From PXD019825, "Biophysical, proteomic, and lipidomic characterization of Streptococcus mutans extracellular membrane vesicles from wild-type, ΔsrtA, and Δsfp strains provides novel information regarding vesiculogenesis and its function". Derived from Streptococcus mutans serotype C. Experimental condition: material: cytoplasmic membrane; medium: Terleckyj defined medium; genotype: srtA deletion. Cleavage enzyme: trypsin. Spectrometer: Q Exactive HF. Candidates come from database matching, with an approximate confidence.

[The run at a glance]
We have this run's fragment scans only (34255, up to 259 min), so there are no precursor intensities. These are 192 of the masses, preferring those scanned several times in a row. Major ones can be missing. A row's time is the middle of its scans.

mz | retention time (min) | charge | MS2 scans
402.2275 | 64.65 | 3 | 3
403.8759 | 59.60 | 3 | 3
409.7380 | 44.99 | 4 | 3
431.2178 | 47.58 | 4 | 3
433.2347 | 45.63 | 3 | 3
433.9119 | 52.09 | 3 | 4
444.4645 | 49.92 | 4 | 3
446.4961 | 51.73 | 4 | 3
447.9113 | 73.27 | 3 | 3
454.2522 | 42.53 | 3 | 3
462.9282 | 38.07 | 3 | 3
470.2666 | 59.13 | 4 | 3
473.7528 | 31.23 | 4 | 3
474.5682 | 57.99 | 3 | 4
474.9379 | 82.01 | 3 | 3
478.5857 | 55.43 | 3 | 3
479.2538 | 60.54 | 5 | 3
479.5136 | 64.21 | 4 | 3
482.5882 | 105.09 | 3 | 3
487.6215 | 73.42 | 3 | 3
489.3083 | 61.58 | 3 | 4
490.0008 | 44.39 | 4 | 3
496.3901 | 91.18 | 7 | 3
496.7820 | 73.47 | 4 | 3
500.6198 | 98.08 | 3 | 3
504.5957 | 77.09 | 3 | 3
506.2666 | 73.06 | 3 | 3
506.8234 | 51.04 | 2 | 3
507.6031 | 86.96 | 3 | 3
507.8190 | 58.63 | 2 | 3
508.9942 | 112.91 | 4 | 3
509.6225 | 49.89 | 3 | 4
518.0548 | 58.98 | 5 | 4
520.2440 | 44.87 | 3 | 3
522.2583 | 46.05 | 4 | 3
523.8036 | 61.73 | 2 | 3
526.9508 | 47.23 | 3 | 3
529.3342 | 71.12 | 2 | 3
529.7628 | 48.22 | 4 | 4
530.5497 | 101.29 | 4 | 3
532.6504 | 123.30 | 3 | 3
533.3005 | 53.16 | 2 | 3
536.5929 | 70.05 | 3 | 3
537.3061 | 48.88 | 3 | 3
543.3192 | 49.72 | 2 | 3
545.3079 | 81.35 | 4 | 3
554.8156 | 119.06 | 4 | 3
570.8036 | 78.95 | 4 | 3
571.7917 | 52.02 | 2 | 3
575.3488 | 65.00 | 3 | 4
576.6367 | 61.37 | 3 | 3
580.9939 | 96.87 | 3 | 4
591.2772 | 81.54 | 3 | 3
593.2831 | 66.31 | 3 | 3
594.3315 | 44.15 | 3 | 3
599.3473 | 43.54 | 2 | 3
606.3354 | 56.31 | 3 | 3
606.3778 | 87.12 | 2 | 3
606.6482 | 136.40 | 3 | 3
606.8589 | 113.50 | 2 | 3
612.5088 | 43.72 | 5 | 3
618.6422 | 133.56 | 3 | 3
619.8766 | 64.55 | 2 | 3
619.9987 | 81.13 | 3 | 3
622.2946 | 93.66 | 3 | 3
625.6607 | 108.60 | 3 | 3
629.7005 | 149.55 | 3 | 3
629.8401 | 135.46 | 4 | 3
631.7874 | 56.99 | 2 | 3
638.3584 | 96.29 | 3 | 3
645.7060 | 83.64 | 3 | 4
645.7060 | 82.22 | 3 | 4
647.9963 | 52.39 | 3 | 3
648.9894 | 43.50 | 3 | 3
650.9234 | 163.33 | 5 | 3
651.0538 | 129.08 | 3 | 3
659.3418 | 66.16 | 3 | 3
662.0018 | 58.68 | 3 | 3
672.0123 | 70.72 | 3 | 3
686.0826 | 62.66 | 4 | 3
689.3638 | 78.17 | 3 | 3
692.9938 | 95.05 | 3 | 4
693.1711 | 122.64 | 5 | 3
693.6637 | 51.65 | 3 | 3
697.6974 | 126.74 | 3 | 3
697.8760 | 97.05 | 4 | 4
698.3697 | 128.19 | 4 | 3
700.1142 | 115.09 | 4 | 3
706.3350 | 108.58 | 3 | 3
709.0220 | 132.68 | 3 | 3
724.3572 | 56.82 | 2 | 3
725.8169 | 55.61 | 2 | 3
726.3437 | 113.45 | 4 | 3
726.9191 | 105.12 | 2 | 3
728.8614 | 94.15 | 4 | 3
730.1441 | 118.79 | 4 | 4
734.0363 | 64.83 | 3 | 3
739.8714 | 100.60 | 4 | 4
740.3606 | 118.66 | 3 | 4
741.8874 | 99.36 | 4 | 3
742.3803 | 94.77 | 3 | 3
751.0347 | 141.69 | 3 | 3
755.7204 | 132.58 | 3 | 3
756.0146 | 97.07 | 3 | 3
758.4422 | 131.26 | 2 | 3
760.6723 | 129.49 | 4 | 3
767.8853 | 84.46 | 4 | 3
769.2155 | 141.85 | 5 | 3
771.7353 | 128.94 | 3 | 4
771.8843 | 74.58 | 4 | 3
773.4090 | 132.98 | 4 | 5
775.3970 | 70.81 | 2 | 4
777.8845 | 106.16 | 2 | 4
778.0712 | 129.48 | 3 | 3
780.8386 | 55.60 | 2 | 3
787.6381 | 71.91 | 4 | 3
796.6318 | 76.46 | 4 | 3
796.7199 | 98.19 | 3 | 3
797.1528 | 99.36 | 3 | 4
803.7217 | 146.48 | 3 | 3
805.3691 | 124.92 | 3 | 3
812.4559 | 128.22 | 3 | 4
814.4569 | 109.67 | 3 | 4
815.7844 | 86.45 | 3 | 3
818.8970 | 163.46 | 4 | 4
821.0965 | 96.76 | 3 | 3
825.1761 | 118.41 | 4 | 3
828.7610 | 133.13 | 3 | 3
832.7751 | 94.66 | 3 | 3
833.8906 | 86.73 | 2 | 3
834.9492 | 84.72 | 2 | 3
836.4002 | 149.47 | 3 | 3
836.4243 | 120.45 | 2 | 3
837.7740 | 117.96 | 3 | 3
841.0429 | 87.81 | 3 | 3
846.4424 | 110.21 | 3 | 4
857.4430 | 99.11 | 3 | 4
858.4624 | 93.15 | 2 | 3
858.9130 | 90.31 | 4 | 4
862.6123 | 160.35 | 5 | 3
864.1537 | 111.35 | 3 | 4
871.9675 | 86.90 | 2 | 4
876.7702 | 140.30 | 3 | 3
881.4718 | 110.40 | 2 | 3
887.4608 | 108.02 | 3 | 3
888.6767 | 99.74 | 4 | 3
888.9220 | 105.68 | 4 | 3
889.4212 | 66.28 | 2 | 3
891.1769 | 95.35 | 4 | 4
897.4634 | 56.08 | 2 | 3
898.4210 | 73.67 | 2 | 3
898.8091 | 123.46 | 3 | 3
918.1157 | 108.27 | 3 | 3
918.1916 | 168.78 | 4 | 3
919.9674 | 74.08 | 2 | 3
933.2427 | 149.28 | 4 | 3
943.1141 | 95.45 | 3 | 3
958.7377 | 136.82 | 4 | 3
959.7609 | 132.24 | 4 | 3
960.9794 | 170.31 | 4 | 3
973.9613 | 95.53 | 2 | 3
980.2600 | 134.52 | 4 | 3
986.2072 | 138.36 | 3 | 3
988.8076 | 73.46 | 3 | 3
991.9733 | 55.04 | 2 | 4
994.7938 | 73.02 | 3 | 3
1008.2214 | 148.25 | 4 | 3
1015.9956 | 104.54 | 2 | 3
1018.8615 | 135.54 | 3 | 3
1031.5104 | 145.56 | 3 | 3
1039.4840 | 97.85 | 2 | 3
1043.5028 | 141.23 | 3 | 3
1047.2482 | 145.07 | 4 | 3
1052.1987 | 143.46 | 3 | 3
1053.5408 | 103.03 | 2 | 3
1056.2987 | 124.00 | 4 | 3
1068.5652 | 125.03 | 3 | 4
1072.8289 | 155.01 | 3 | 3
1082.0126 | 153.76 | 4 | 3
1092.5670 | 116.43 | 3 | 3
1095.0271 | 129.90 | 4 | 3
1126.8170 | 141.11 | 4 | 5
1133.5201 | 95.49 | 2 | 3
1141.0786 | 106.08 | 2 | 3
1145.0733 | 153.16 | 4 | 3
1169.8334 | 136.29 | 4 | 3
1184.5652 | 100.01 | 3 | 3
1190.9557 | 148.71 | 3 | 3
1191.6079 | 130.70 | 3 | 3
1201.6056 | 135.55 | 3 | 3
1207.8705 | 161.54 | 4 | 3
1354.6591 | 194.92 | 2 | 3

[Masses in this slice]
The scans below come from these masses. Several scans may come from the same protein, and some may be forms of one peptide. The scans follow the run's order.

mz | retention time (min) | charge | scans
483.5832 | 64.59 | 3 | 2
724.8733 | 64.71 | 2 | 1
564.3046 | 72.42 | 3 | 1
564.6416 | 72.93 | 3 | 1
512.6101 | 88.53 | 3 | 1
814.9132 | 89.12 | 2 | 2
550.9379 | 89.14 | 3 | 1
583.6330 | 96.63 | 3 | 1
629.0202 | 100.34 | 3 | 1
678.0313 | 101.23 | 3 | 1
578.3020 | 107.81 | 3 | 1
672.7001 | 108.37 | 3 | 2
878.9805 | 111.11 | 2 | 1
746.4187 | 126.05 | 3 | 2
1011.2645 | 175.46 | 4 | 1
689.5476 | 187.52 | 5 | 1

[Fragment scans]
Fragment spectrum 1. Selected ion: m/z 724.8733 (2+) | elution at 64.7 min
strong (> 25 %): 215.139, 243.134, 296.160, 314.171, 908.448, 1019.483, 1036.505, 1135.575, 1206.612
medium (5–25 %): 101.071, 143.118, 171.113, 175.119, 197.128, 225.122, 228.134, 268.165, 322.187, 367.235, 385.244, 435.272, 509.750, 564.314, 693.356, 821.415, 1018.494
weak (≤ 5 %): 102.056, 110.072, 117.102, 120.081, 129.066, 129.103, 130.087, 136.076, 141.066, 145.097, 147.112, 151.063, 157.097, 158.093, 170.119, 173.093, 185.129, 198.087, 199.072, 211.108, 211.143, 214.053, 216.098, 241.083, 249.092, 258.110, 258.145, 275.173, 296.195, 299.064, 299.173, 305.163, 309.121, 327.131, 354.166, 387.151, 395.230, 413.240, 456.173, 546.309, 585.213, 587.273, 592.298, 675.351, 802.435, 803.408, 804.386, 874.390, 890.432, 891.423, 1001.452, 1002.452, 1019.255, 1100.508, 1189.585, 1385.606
Candidate: ELAVQSQEELFR
Reliability: very strong, 99%
Source protein: DEAD-box ATP-dependent RNA helicase CshA (cshA, A0AAX1K0W5)
Matched peaks: 101.071 [immonium Q] | 102.056 [a(1)] | 120.081 [immonium F] | 143.118 [internal-AV-CO] | 158.093 [y(1)-NH3] | 171.113 [internal-AV] | 175.119 [y(1)] | 185.129 [internal-LA] | 198.087 [internal-QS-H2O] | 215.139 [a(2)] | 216.098 [internal-QS] | 225.122 [b(2)-H2O] | 228.134 [internal-VQ] | 243.134 [b(2)] | 258.110 [internal-QE] | 296.160 [b(3)-H2O] | 299.173 [internal-AVQ] | 305.163 [y(2)-NH3] | 314.171 [b(3)] | 322.187 [y(2)] | 385.244 [a(4)] | 387.151 [internal-QEE] | 395.230 [b(4)-H2O] | 413.240 [b(4)] | 435.272 [y(3)] | 509.750 [y(8)-H2O^2+] | 564.314 [y(4)] | 675.351 [y(5)-H2O] | 693.356 [y(5)] | 803.408 [y(6)-H2O] | 804.386 [y(6)-NH3] | 821.415 [y(6)] | 890.432 [y(7)-H2O] | 891.423 [y(7)-NH3] | 908.448 [y(7)] | 1018.494 [y(8)-H2O] | 1019.483 [y(8)-NH3] | 1036.505 [y(8)] | 1135.575 [y(9)] | 1189.585 [y(10)-NH3] | 1206.612 [y(10)]

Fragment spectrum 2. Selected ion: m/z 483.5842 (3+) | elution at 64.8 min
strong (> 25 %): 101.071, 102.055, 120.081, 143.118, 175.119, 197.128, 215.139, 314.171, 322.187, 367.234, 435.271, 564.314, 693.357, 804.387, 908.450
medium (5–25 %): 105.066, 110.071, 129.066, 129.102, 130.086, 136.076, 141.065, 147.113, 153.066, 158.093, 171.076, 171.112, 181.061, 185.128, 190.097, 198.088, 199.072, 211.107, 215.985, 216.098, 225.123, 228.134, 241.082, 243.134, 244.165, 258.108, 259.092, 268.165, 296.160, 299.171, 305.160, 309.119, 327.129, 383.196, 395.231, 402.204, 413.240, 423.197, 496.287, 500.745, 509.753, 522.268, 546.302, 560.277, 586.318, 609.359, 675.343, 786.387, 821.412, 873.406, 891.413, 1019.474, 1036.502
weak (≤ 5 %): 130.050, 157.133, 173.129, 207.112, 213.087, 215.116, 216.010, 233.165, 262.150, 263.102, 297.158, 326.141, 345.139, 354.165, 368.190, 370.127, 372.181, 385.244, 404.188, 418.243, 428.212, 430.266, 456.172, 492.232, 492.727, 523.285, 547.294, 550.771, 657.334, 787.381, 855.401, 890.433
Same neutral mass as scan 1, at another charge and at about the same time. Shared peaks include scan 1's y(1), y(2), y(3), y(4), y(5), y(6), y(7) and y(8).
Candidate: ELAVQSQEELFR
Reliability: very strong, 99%
Source protein: DEAD-box ATP-dependent RNA helicase CshA (cshA, A0AAX1K0W5)
Matched peaks: 101.071 [immonium Q] | 102.055 [a(1)] | 120.081 [immonium F] | 143.118 [internal-AV-CO] | 157.133 [internal-LA-CO] | 158.093 [y(1)-NH3] | 171.112 [internal-AV] | 175.119 [y(1)] | 185.128 [internal-LA] | 198.088 [internal-QS-H2O] | 215.139 [a(2)] | 216.098 [internal-QS] | 225.123 [b(2)-H2O] | 228.134 [internal-VQ] | 241.082 [internal-EE-H2O] | 243.134 [b(2)] | 258.108 [internal-QE] | 259.092 [internal-EE] | 296.160 [b(3)-H2O] | 299.171 [internal-AVQ] | 305.160 [y(2)-NH3] | 314.171 [b(3)] | 322.187 [y(2)] | 327.129 [internal-SQE-H2O] | 345.139 [internal-SQE] | 385.244 [a(4)] | 395.231 [b(4)-H2O] | 402.204 [y(6)-H2O^2+] | 413.240 [b(4)] | 418.243 [y(3)-NH3] | 435.271 [y(3)] | 509.753 [y(8)-H2O^2+] | 523.285 [b(5)-H2O] | 546.302 [y(4)-H2O] | 564.314 [y(4)] | 675.343 [y(5)-H2O] | 693.357 [y(5)] | 804.387 [y(6)-NH3] | 821.412 [y(6)] | 890.433 [y(7)-H2O] | 891.413 [y(7)-NH3] | 908.450 [y(7)] | 1019.474 [y(8)-NH3] | 1036.502 [y(8)]

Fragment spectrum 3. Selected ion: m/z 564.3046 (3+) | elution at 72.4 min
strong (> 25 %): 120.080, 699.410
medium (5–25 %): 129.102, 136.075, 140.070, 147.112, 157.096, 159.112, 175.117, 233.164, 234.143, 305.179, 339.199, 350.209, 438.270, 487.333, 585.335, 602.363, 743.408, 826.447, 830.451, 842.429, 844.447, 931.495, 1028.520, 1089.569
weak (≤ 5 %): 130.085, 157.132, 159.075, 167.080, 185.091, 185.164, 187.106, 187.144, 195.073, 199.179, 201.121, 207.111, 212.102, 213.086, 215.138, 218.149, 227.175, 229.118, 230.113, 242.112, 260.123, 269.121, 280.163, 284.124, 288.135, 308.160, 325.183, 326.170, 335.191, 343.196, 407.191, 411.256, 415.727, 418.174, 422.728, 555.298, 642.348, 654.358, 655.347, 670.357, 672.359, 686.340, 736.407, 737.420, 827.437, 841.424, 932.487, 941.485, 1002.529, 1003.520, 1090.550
Candidate: [Gln->pyro-Glu]-QTLLFSATM[Oxidation]PDAIKR
Reliability: strong, 90%
Source protein: DEAD-box ATP-dependent RNA helicase CshA (cshA, A0AAX1K0W5)
Matched peaks: 120.080 [immonium F] | 159.075 [internal-SA] | 175.117 [y(1)] | 185.091 [a(2)] | 187.144 [internal-TL-CO] | 195.073 [b(2)-H2O] | 199.179 [internal-LL-CO] | 213.086 [b(2)] | 215.138 [internal-TL] | 227.175 [internal-LL] | 242.112 [internal-SAT-H2O] | 260.123 [internal-SAT] | 284.124 [internal-PDA] | 308.160 [b(3)-H2O] | 326.170 [b(3)] | 350.209 [y(6)^2+] | 407.191 [internal-FSAT] | 487.333 [y(4)] | 585.335 [y(5)-NH3] | 602.363 [y(5)] | 655.347 [b(6)-H2O] | 699.410 [y(6)] | 827.437 [b(8)-H2O]

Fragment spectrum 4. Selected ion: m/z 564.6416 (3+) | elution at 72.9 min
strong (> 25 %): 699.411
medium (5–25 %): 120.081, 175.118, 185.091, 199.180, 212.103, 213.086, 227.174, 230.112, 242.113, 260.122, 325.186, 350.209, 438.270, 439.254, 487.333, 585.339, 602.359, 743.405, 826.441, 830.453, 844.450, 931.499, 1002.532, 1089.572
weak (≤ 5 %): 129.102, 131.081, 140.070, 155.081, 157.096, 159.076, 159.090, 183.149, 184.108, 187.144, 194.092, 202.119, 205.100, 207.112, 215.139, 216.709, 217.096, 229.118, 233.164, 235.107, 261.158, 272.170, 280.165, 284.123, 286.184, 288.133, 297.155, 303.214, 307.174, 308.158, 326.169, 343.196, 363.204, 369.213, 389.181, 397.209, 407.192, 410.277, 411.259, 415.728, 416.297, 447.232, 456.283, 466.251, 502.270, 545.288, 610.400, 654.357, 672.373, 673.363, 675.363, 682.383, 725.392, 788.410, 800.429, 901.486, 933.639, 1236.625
Against scan 3, the neutral mass is about 1.01 Da heavier. The peaks in common include scan 3's y(1), y(4), y(5), y(6) and y(6)^2+.
Candidate: QTLLFSATMPDAIKR
Reliability: very strong, 99%
Source protein: DEAD-box ATP-dependent RNA helicase CshA (cshA, A0AAX1K0W5)
Matched peaks: 120.081 [immonium F] | 131.081 [internal-SA-CO] | 159.076 [internal-SA] | 175.118 [y(1)] | 187.144 [internal-TL-CO] | 199.180 [internal-LL-CO] | 202.119 [a(2)] | 207.112 [internal-FS-CO] | 212.103 [b(2)-H2O] | 213.086 [b(2)-NH3] | 215.139 [internal-TL] | 217.096 [internal-FS-H2O] | 227.174 [internal-LL] | 230.112 [b(2)] | 233.164 [internal-LF-CO] | 235.107 [internal-FS] | 242.113 [internal-SAT-H2O] | 260.122 [internal-SAT] | 261.158 [internal-LF] | 284.123 [internal-PDA] | 286.184 [y(2)-NH3] | 303.214 [y(2)] | 325.186 [b(3)-H2O] | 326.169 [b(3)-NH3] | 343.196 [b(3)] | 350.209 [y(6)^2+] | 397.209 [internal-PDAI] | 407.192 [internal-FSAT] | 415.728 [y(7)^2+] | 416.297 [y(3)] | 438.270 [b(4)-H2O] | 439.254 [b(4)-NH3] | 456.283 [b(4)] | 466.251 [y(8)^2+] | 487.333 [y(4)] | 545.288 [y(10)^2+] | 585.339 [b(5)-H2O] | 602.359 [y(5)] | 672.373 [b(6)-H2O] | 675.363 [y(12)^2+] | 682.383 [y(6)-NH3] | 699.411 [y(6)] | 743.405 [b(7)-H2O] | 830.453 [y(7)] | 844.450 [b(8)-H2O] | 931.499 [y(8)] | 1002.532 [y(9)] | 1089.572 [y(10)] | 1236.625 [y(11)]

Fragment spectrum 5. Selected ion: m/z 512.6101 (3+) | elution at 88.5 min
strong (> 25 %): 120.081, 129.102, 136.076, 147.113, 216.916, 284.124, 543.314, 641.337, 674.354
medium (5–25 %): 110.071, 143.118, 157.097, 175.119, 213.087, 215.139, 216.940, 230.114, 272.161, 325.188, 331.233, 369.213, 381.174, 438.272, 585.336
Against scan 4, the neutral mass is about 156.09 Da lighter. The peaks in common include that scan's b(2). Shifted by that mass, divided by the ion's charge: that scan's y(4) to 331.233 (y(3) here), y(6) to 543.314 (y(5) here), y(6)^2+ to 272.161 (y(5)^2+ here), y(7) to 674.354 (y(6) here).
Candidate: QTLLFSATMPDAIK
Reliability: strong, 90%
Source protein: DEAD-box ATP-dependent RNA helicase CshA (cshA, A0AAX1K0W5)
Matched peaks: 120.081 [immonium F] | 129.102 [y(1)-H2O] | 147.113 [y(1)] | 213.087 [b(2)-NH3] | 215.139 [internal-TL] | 230.114 [b(2)] | 272.161 [y(5)^2+] | 284.124 [internal-PDA] | 325.188 [b(3)-H2O] | 331.233 [y(3)] | 438.272 [b(4)-H2O] | 543.314 [y(5)] | 585.336 [b(5)-H2O] | 674.354 [y(6)]

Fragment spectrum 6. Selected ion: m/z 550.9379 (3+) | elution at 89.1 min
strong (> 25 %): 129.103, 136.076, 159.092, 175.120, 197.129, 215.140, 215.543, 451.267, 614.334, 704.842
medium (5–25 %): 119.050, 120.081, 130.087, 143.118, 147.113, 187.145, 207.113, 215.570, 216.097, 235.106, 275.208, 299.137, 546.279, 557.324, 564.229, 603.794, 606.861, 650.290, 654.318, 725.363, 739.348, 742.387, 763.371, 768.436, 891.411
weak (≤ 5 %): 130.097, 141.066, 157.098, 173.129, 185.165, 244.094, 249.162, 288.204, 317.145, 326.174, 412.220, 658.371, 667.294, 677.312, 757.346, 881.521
Candidate: ELTTDLVDQYYIR and a sodium ion in place of a proton (+21.982 Da), position not fixed by the fragments
Reliability: strong, 90%
Source protein: DEAD-box ATP-dependent RNA helicase CshA (cshA, A0AAX1K0W5)
Matched peaks: 136.076 [immonium Y] | 175.120 [y(1)] | 215.140 [a(2)] | 288.204 [y(2)] | 326.174 [b(3)-H2O] | 451.267 [y(3)] | 546.279 [y(8)^2+] | 603.794 [y(9)^2+] | 614.334 [y(4)] | 654.318 [y(10)^2+] | 704.842 [y(11)^2+] | 725.363 [y(5)-NH3] | 742.387 [y(5)] | 891.411 [b(8)-H2O]

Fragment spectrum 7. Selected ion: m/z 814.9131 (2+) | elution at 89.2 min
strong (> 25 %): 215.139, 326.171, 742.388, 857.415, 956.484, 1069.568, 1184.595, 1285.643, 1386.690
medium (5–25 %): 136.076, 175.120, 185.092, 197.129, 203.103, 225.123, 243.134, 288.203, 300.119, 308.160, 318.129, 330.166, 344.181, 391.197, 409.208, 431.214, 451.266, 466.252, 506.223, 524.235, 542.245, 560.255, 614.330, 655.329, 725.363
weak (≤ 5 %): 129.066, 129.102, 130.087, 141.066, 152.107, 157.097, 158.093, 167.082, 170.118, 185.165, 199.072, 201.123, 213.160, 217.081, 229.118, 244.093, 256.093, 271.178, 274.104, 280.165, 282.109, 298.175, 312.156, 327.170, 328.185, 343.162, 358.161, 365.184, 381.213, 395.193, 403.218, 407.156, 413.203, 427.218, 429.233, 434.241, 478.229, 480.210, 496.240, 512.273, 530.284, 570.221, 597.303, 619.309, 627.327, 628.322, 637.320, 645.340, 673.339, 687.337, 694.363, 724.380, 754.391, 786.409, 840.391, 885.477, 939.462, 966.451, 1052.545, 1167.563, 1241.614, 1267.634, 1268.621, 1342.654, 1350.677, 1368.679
Against scan 6, this peptide measures about 21.98 Da lighter. The peaks in common include scan 6's y(1), y(2), y(3), y(4) and y(5).
Candidate: ELTTDLVDQYYIR
Reliability: very strong, 99%
Source protein: DEAD-box ATP-dependent RNA helicase CshA (cshA, A0AAX1K0W5)
Matched peaks: 136.076 [immonium Y] | 158.093 [y(1)-NH3] | 175.120 [y(1)] | 185.092 [internal-TT-H2O] | 185.165 [internal-LV-CO] | 199.072 [internal-TD-H2O] | 201.123 [internal-DL-CO] | 203.103 [internal-TT] | 213.160 [internal-LV] | 215.139 [a(2)] | 217.081 [internal-TD] | 225.123 [b(2)-H2O] | 229.118 [internal-DL] | 243.134 [b(2)] | 244.093 [internal-DQ] | 271.178 [y(2)-NH3] | 288.203 [y(2)] | 300.119 [internal-TTD-H2O] | 312.156 [internal-TDL-H2O] | 318.129 [internal-TTD] | 326.171 [b(3)-H2O] | 328.185 [internal-DLV] | 330.166 [internal-TDL] | 343.162 [internal-VDQ] | 344.181 [b(3)] | 407.156 [internal-DQY] | 427.218 [b(4)-H2O] | 429.233 [internal-TDLV] | 431.214 [internal-LTTD] | 434.241 [y(3)-NH3] | 451.266 [y(3)] | 506.223 [internal-VDQY] | 542.245 [b(5)-H2O] | 560.255 [b(5)] | 570.221 [internal-DQYY] | 597.303 [y(4)-NH3] | 614.330 [y(4)] | 655.329 [b(6)-H2O] | 673.339 [b(6)] | 725.363 [y(5)-NH3] | 742.388 [y(5)] | 754.391 [b(7)-H2O] | 840.391 [y(6)-NH3] | 857.415 [y(6)] | 939.462 [y(7)-NH3] | 956.484 [y(7)] | 1052.545 [y(8)-NH3] | 1069.568 [y(8)] | 1167.563 [y(9)-NH3] | 1184.595 [y(9)] | 1267.634 [y(10)-H2O] | 1268.621 [y(10)-NH3] | 1285.643 [y(10)] | 1368.679 [y(11)-H2O] | 1386.690 [y(11)]

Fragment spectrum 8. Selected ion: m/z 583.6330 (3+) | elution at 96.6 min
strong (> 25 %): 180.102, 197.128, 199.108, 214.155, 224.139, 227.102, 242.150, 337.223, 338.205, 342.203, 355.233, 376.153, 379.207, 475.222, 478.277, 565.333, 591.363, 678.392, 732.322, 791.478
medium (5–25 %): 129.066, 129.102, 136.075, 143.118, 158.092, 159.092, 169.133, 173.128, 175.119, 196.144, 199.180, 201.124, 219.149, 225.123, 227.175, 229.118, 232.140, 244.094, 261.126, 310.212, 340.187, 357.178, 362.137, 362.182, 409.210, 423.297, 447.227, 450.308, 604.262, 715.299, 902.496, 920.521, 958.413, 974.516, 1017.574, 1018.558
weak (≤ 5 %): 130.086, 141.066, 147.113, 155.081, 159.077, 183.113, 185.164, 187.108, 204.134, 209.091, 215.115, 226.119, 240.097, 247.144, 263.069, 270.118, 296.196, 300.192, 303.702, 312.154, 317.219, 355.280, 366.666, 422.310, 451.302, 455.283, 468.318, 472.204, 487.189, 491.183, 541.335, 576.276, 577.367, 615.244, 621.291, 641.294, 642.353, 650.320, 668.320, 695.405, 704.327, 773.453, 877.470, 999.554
Candidate: LM[Oxidation]DVEQPELSIVFGR
Reliability: very strong, 99%
Source protein: DEAD-box ATP-dependent RNA helicase CshA (cshA, A0AAX1K0W5)
Matched peaks: 158.092 [y(1)-NH3] | 175.119 [y(1)] | 197.128 [b(2)-CH4SO] | 215.115 [y(2)-NH3] | 232.140 [y(2)] | 261.126 [b(2)] | 300.192 [internal-SIV] | 312.154 [b(3)-CH4SO] | 340.187 [internal-PEL] | 357.178 [internal-VEQ] | 362.137 [internal-M[Oxidation]DV] | 362.182 [y(3)-NH3] | 376.153 [b(3)] | 379.207 [y(3)] | 447.227 [a(4)] | 472.204 [internal-DVEQ] | 475.222 [b(4)] | 478.277 [y(4)] | 491.183 [internal-M[Oxidation]DVE] | 591.363 [y(5)] | 604.262 [b(5)] | 668.320 [b(6)-CH4SO] | 678.392 [y(6)] | 704.327 [a(6)] | 715.299 [b(6)-NH3] | 732.322 [b(6)] | 791.478 [y(7)] | 920.521 [y(8)] | 958.413 [b(8)] | 999.554 [y(9)-H2O] | 1017.574 [y(9)]

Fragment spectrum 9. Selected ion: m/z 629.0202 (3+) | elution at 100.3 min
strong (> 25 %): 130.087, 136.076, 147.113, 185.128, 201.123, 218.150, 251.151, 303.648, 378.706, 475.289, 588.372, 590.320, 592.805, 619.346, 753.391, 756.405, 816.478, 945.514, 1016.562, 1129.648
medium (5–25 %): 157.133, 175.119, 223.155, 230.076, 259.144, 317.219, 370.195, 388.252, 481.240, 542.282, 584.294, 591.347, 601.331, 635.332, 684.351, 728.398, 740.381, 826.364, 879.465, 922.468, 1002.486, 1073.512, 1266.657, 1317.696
Candidate: KFTELHLAEDILSAVAK
Reliability: very strong, 99%
Source protein: DEAD-box ATP-dependent RNA helicase CshA (cshA, A0AAX1K0W5)
Matched peaks: 130.087 [y(1)-NH3] | 147.113 [y(1)] | 157.133 [internal-LA-CO] | 185.128 [internal-LA] | 201.123 [y(2)-NH3] | 218.150 [y(2)] | 223.155 [internal-LH-CO] | 251.151 [internal-LH] | 259.144 [b(2)-NH3] | 317.219 [y(3)] | 370.195 [b(6)-NH3^2+] | 378.706 [b(6)^2+] | 388.252 [y(4)] | 475.289 [y(5)] | 481.240 [internal-TELH] | 584.294 [b(10)-NH3^2+] | 588.372 [y(6)] | 591.347 [a(5)] | 592.805 [b(10)^2+] | 601.331 [b(5)-H2O] | 619.346 [b(5)] | 756.405 [b(6)] | 816.478 [y(8)] | 1016.562 [y(10)] | 1129.648 [y(11)]

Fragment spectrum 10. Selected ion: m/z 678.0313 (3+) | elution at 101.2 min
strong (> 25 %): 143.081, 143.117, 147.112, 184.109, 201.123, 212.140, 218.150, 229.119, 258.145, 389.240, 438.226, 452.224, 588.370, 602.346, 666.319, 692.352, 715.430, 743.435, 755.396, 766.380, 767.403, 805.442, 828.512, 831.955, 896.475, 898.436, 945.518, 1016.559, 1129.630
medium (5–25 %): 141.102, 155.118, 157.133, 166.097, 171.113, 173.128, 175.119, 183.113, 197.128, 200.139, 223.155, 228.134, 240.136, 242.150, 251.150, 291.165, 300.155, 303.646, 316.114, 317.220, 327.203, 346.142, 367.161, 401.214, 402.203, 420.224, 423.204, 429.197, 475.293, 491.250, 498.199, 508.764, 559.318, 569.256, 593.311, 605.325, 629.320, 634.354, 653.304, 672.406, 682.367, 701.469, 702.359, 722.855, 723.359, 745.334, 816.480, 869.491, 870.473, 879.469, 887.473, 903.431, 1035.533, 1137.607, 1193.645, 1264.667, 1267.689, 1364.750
Against scan 9, this peptide measures about 147.03 Da heavier. Shared peaks include scan 9's y(1), y(2), y(3), y(5), y(6), y(8), y(10) and y(11). Moved by the same mass, divided by the ion's charge: scan 9's b(5) to 766.380 (b(6) here), b(6) to 903.431 (b(7) here), b(6)^2+ to 452.224 (b(7)^2+ here), b(10)^2+ to 666.319 (b(11)^2+ here).
Candidate: M[Oxidation]KFTELHLAEDILSAVAK
Reliability: very strong, 99%
Source protein: DEAD-box ATP-dependent RNA helicase CshA (cshA, A0AAX1K0W5)
Matched peaks: 147.112 [y(1)] | 200.139 [y(2)-H2O] | 201.123 [y(2)-NH3] | 212.140 [b(2)-CH4SO] | 218.150 [y(2)] | 240.136 [internal-SAV-H2O] | 242.150 [internal-AVA] | 258.145 [internal-SAV] | 316.114 [internal-AED] | 317.220 [y(3)] | 423.204 [b(3)] | 429.197 [internal-LAED] | 452.224 [b(7)^2+] | 475.293 [y(5)] | 491.250 [internal-FTEL] | 508.764 [b(8)^2+] | 588.370 [y(6)] | 653.304 [b(5)] | 666.319 [b(11)^2+] | 722.855 [b(12)^2+] | 723.359 [b(12)^2+ isotope] | 766.380 [b(6)] | 805.442 [y(15)^2+] | 816.480 [y(8)] | 870.473 [y(16)-NH3^2+] | 903.431 [b(7)] | 945.518 [y(9)] | 1016.559 [y(10)] | 1129.630 [y(11)]

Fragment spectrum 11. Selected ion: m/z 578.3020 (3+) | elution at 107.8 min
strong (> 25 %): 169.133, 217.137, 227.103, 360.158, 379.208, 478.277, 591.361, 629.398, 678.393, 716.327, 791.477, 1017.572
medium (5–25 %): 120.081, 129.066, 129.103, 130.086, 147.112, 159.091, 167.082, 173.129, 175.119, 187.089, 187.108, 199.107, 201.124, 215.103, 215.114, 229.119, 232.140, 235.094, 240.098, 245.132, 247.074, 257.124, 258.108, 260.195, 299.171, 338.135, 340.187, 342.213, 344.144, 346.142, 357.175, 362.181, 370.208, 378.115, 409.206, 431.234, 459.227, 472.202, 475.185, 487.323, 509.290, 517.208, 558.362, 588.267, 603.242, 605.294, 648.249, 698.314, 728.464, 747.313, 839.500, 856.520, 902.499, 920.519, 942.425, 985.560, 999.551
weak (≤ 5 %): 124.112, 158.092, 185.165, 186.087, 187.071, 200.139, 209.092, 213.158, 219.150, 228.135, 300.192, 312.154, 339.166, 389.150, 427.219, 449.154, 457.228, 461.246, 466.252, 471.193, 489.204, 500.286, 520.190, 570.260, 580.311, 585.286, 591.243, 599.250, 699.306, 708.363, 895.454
Against scan 8, the neutral mass is about 15.99 Da lighter. Shared peaks include that scan's y(2), y(3), y(4), y(5), y(6), y(7), y(8) and y(9). Moved by the same mass: scan 8's b(2) to 245.132, b(3) to 360.158, b(4) to 459.227, b(5) to 588.267, b(6) to 716.327.
Candidate: LMDVEQPELSIVFGR
Reliability: very strong, 99%
Source protein: DEAD-box ATP-dependent RNA helicase CshA (cshA, A0AAX1K0W5)
Matched peaks: 120.081 [immonium F] | 158.092 [y(1)-NH3] | 173.129 [internal-LS-CO] | 175.119 [y(1)] | 185.165 [internal-IV-CO] | 187.108 [internal-DV-CO] | 199.107 [internal-PE-CO] | 201.124 [internal-LS] | 209.092 [internal-PE-H2O] | 213.158 [internal-IV] | 215.103 [internal-DV] | 215.114 [y(2)-NH3] | 217.137 [a(2)] | 227.103 [internal-PE] | 229.119 [internal-VE] | 232.140 [y(2)] | 240.098 [internal-EQ-H2O] | 245.132 [b(2)] | 247.074 [internal-MD] | 258.108 [internal-EQ] | 300.192 [internal-SIV] | 339.166 [internal-VEQ-H2O] | 340.187 [internal-PEL] | 344.144 [internal-DVE] | 346.142 [internal-MDV] | 357.175 [internal-VEQ] | 360.158 [b(3)] | 362.181 [y(3)-NH3] | 379.208 [y(3)] | 427.219 [internal-PELS] | 431.234 [a(4)] | 459.227 [b(4)] | 461.246 [y(4)-NH3] | 472.202 [internal-DVEQ] | 475.185 [internal-MDVE] | 478.277 [y(4)] | 500.286 [y(9)-H2O^2+] | 509.290 [y(9)^2+] | 570.260 [b(5)-H2O] | 588.267 [b(5)] | 591.361 [y(5)] | 678.393 [y(6)] | 698.314 [b(6)-H2O] | 699.306 [b(6)-NH3] | 716.327 [b(6)] | 791.477 [y(7)] | 920.519 [y(8)] | 942.425 [b(8)] | 1017.572 [y(9)]
Likely interfering peptide: MMDAAAGVEQVAANIIK, charge 3, m/z 577.96; its peaks: 147.112 [y(1)] | 260.195 [y(2)] | 378.115 [b(3)] | 449.154 [b(4)] | 487.323 [y(4)] | 520.190 [b(5)] | 558.362 [y(5)] | 629.398 [y(6)] | 648.249 [b(7)] | 728.464 [y(7)] | 747.313 [b(8)] | 856.520 [y(8)] | 985.560 [y(9)]

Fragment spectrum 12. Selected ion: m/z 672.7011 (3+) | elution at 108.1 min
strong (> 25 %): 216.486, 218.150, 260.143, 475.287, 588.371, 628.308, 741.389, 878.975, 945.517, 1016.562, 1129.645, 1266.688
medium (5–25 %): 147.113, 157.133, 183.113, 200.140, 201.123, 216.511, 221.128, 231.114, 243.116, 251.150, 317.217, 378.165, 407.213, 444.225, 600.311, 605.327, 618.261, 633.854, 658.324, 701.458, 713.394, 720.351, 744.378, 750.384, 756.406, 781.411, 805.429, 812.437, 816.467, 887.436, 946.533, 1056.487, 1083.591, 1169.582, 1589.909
Compared with scan 10, this peptide measures about 15.99 Da lighter. Shared peaks include that scan's y(1), y(2), y(3), y(5), y(6), y(9), y(10) and y(11). Moved by the same mass, divided by the ion's charge: scan 10's b(3) to 407.213, b(6) to 750.384, b(7) to 887.436, b(7)^2+ to 444.225, b(11)^2+ to 658.324.
Candidate: MKFTELHLAEDILSAVAK
Reliability: very strong, 99%
Source protein: DEAD-box ATP-dependent RNA helicase CshA (cshA, A0AAX1K0W5)
Matched peaks: 147.113 [y(1)] | 200.140 [y(2)-H2O] | 201.123 [y(2)-NH3] | 218.150 [y(2)] | 243.116 [b(2)-NH3] | 251.150 [internal-LH] | 260.143 [b(2)] | 317.217 [y(3)] | 378.165 [internal-FTE] | 407.213 [b(3)] | 444.225 [b(7)^2+] | 475.287 [y(5)] | 588.371 [y(6)] | 633.854 [y(12)^2+] | 658.324 [b(11)^2+] | 701.458 [y(7)] | 750.384 [b(6)] | 878.975 [y(16)^2+] | 887.436 [b(7)] | 945.517 [y(9)] | 1016.562 [y(10)] | 1129.645 [y(11)] | 1266.688 [y(12)]

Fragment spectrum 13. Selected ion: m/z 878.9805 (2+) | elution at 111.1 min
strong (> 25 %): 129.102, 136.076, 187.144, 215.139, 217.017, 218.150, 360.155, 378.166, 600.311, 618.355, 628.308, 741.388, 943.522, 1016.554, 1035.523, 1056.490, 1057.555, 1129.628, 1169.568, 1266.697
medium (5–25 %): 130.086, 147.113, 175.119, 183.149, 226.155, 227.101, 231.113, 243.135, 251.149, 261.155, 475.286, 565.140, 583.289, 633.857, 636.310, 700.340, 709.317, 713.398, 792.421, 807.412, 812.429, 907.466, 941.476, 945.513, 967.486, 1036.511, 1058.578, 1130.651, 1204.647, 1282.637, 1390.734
Relative to scan 9, the neutral mass is about 128.09 Da lighter. Shared peaks include scan 9's y(1), y(2), y(5), y(10) and y(11). Moved by the same mass: scan 9's b(6) to 628.308 (b(5) here).
Candidate: FTELHLAEDILSAVAK
Reliability: very strong, 99%
Source protein: DEAD-box ATP-dependent RNA helicase CshA (cshA, A0AAX1K0W5)
Matched peaks: 129.102 [y(1)-H2O] | 130.086 [y(1)-NH3] | 147.113 [y(1)] | 215.139 [internal-EL-CO] | 218.150 [y(2)] | 231.113 [b(2)-H2O] | 243.135 [internal-EL] | 251.149 [internal-LH] | 360.155 [b(3)-H2O] | 378.166 [b(3)] | 475.286 [y(5)] | 600.311 [a(5)] | 628.308 [b(5)] | 633.857 [y(12)^2+] | 713.398 [a(6)] | 741.388 [b(6)] | 812.429 [b(7)] | 941.476 [b(8)] | 945.513 [y(9)] | 1016.554 [y(10)] | 1056.490 [b(9)] | 1129.628 [y(11)] | 1169.568 [b(10)] | 1266.697 [y(12)]

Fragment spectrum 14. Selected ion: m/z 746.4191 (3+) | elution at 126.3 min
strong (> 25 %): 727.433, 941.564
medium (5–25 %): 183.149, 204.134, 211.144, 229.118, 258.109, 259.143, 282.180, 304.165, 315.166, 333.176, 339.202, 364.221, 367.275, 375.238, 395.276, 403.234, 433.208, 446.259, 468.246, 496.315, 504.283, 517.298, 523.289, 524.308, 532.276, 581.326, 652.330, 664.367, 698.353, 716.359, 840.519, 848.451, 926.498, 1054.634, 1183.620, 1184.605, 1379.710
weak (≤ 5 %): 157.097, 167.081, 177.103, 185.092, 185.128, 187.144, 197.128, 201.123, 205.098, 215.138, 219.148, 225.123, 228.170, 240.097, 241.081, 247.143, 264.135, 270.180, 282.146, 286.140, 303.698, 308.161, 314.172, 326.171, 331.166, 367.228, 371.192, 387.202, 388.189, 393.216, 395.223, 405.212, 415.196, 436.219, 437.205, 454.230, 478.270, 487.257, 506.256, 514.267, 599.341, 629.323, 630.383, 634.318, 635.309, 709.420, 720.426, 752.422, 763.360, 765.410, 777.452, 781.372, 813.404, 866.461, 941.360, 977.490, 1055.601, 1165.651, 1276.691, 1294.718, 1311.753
Candidate: VGFVEPSPIQELTIPLALEGK
Reliability: very strong, 99%
Source protein: DEAD-box ATP-dependent RNA helicase CshA (cshA, A0AAX1K0W5)
Matched peaks: 157.097 [b(2)] | 167.081 [internal-PS-H2O] | 177.103 [internal-GF-CO] | 183.149 [internal-PI-CO] | 185.092 [internal-PS] | 185.128 [internal-LA] | 187.144 [internal-LT-CO] | 197.128 [internal-LT-H2O] | 201.123 [internal-VE-CO] | 204.134 [y(2)] | 205.098 [internal-GF] | 211.144 [internal-PI] | 215.138 [internal-LT] | 219.148 [internal-FV-CO] | 229.118 [internal-VE] | 240.097 [internal-QE-H2O] | 247.143 [internal-FV] | 258.109 [internal-QE] | 264.135 [internal-PSP-H2O] | 282.146 [internal-PSP] | 282.180 [internal-PLA] | 304.165 [b(3)] | 308.161 [internal-VEP-H2O] | 314.172 [internal-ALE] | 315.166 [y(3)-H2O] | 326.171 [internal-VEP] | 333.176 [y(3)] | 339.202 [internal-PIQ] | 364.221 [y(7)^2+] | 371.192 [internal-IQE] | 375.238 [a(4)] | 403.234 [b(4)] | 433.208 [internal-GFVE] | 446.259 [y(4)] | 468.246 [internal-PIQE] | 504.283 [a(5)] | 514.267 [b(5)-H2O] | 517.298 [y(5)] | 523.289 [internal-PSPIQ] | 524.308 [internal-PLALE] | 532.276 [b(5)] | 581.326 [internal-PIQEL] | 629.323 [b(6)] | 630.383 [y(6)] | 652.330 [internal-PSPIQE] | 698.353 [b(7)-H2O] | 709.420 [y(7)-H2O] | 716.359 [b(7)] | 727.433 [y(7)] | 813.404 [b(8)] | 840.519 [y(8)] | 926.498 [b(9)] | 941.564 [y(9)] | 1294.718 [y(12)-NH3] | 1311.753 [y(12)] | 1379.710 [b(13)-H2O]

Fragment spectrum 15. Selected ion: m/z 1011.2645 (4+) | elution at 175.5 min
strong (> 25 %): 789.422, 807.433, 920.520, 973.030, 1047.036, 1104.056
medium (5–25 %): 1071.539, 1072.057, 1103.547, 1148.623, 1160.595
Candidate: LNHVETLILDEADEMLNM[Oxidation]GFLEDIEAIISRVPETR
Reliability: weak, 40%
Could also be: LNHVETLILDEADEM[Oxidation]LNMGFLEDIEAIISRVPETR (very weak, 20%); something unlisted (weak, 40%)
The peaks do not settle the modification site.
Source protein: DEAD-box ATP-dependent RNA helicase CshA (cshA, A0AAX1K0W5), if the peptide is right
Matched peaks for the first candidate: 789.422 [b(7)-H2O] | 807.433 [b(7)] | 920.520 [b(8)] | 973.030 [y(17)^2+] | 1103.547 [y(19)^2+] | 1148.623 [b(10)]

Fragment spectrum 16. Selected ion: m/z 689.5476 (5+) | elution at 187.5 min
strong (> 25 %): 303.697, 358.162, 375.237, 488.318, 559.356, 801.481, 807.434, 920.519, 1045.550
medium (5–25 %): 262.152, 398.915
Candidate: LNHVETLILDEADEMLNMGFLEDIEAIISR
Reliability: strong, 90%
Source protein: DEAD-box ATP-dependent RNA helicase CshA (cshA, A0AAX1K0W5)
Matched peaks: 262.152 [y(2)] | 358.162 [internal-LDE] | 375.237 [y(3)] | 488.318 [y(4)] | 559.356 [y(5)] | 801.481 [y(7)] | 807.434 [b(7)] | 920.519 [b(8)] | 1045.550 [y(9)]

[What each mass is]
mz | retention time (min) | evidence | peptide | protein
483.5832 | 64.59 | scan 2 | ELAVQSQEELFR | cshA
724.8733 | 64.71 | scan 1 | ELAVQSQEELFR | cshA
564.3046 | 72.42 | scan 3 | [Gln->pyro-Glu]-QTLLFSATM[Oxidation]PDAIKR | cshA
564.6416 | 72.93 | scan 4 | QTLLFSATMPDAIKR | cshA
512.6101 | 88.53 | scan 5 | QTLLFSATMPDAIK | cshA
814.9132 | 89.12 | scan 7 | ELTTDLVDQYYIR | cshA
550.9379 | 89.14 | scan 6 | ELTTDLVDQYYIR and a sodium ion in place of a proton (+21.982 Da), position not fixed by the fragments | cshA
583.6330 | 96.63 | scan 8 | LM[Oxidation]DVEQPELSIVFGR | cshA
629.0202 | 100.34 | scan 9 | KFTELHLAEDILSAVAK | cshA
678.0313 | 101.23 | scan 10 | M[Oxidation]KFTELHLAEDILSAVAK | cshA
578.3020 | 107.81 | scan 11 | LMDVEQPELSIVFGR | cshA
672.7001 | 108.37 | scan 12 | MKFTELHLAEDILSAVAK | cshA
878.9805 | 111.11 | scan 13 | FTELHLAEDILSAVAK | cshA
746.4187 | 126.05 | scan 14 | VGFVEPSPIQELTIPLALEGK | cshA
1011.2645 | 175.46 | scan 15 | LNHVETLILDEADEMLNM[Oxidation]GFLEDIEAIISRVPETR (only a guess) | cshA, if the peptide is right
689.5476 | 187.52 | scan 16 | LNHVETLILDEADEMLNMGFLEDIEAIISR | cshA

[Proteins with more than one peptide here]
- Scans 1, 2, 3, 4, 5, 6, 7, 8, 9, 10, 11, 12, 13, 14 and 16: 10 peptides of DEAD-box ATP-dependent RNA helicase CshA (cshA, A0AAX1K0W5). These scans cover residues 1-39, 80-91, 141-170, 176-190, 208-220 and 233-247 of its 517 residues. Scan 15 may belong here too.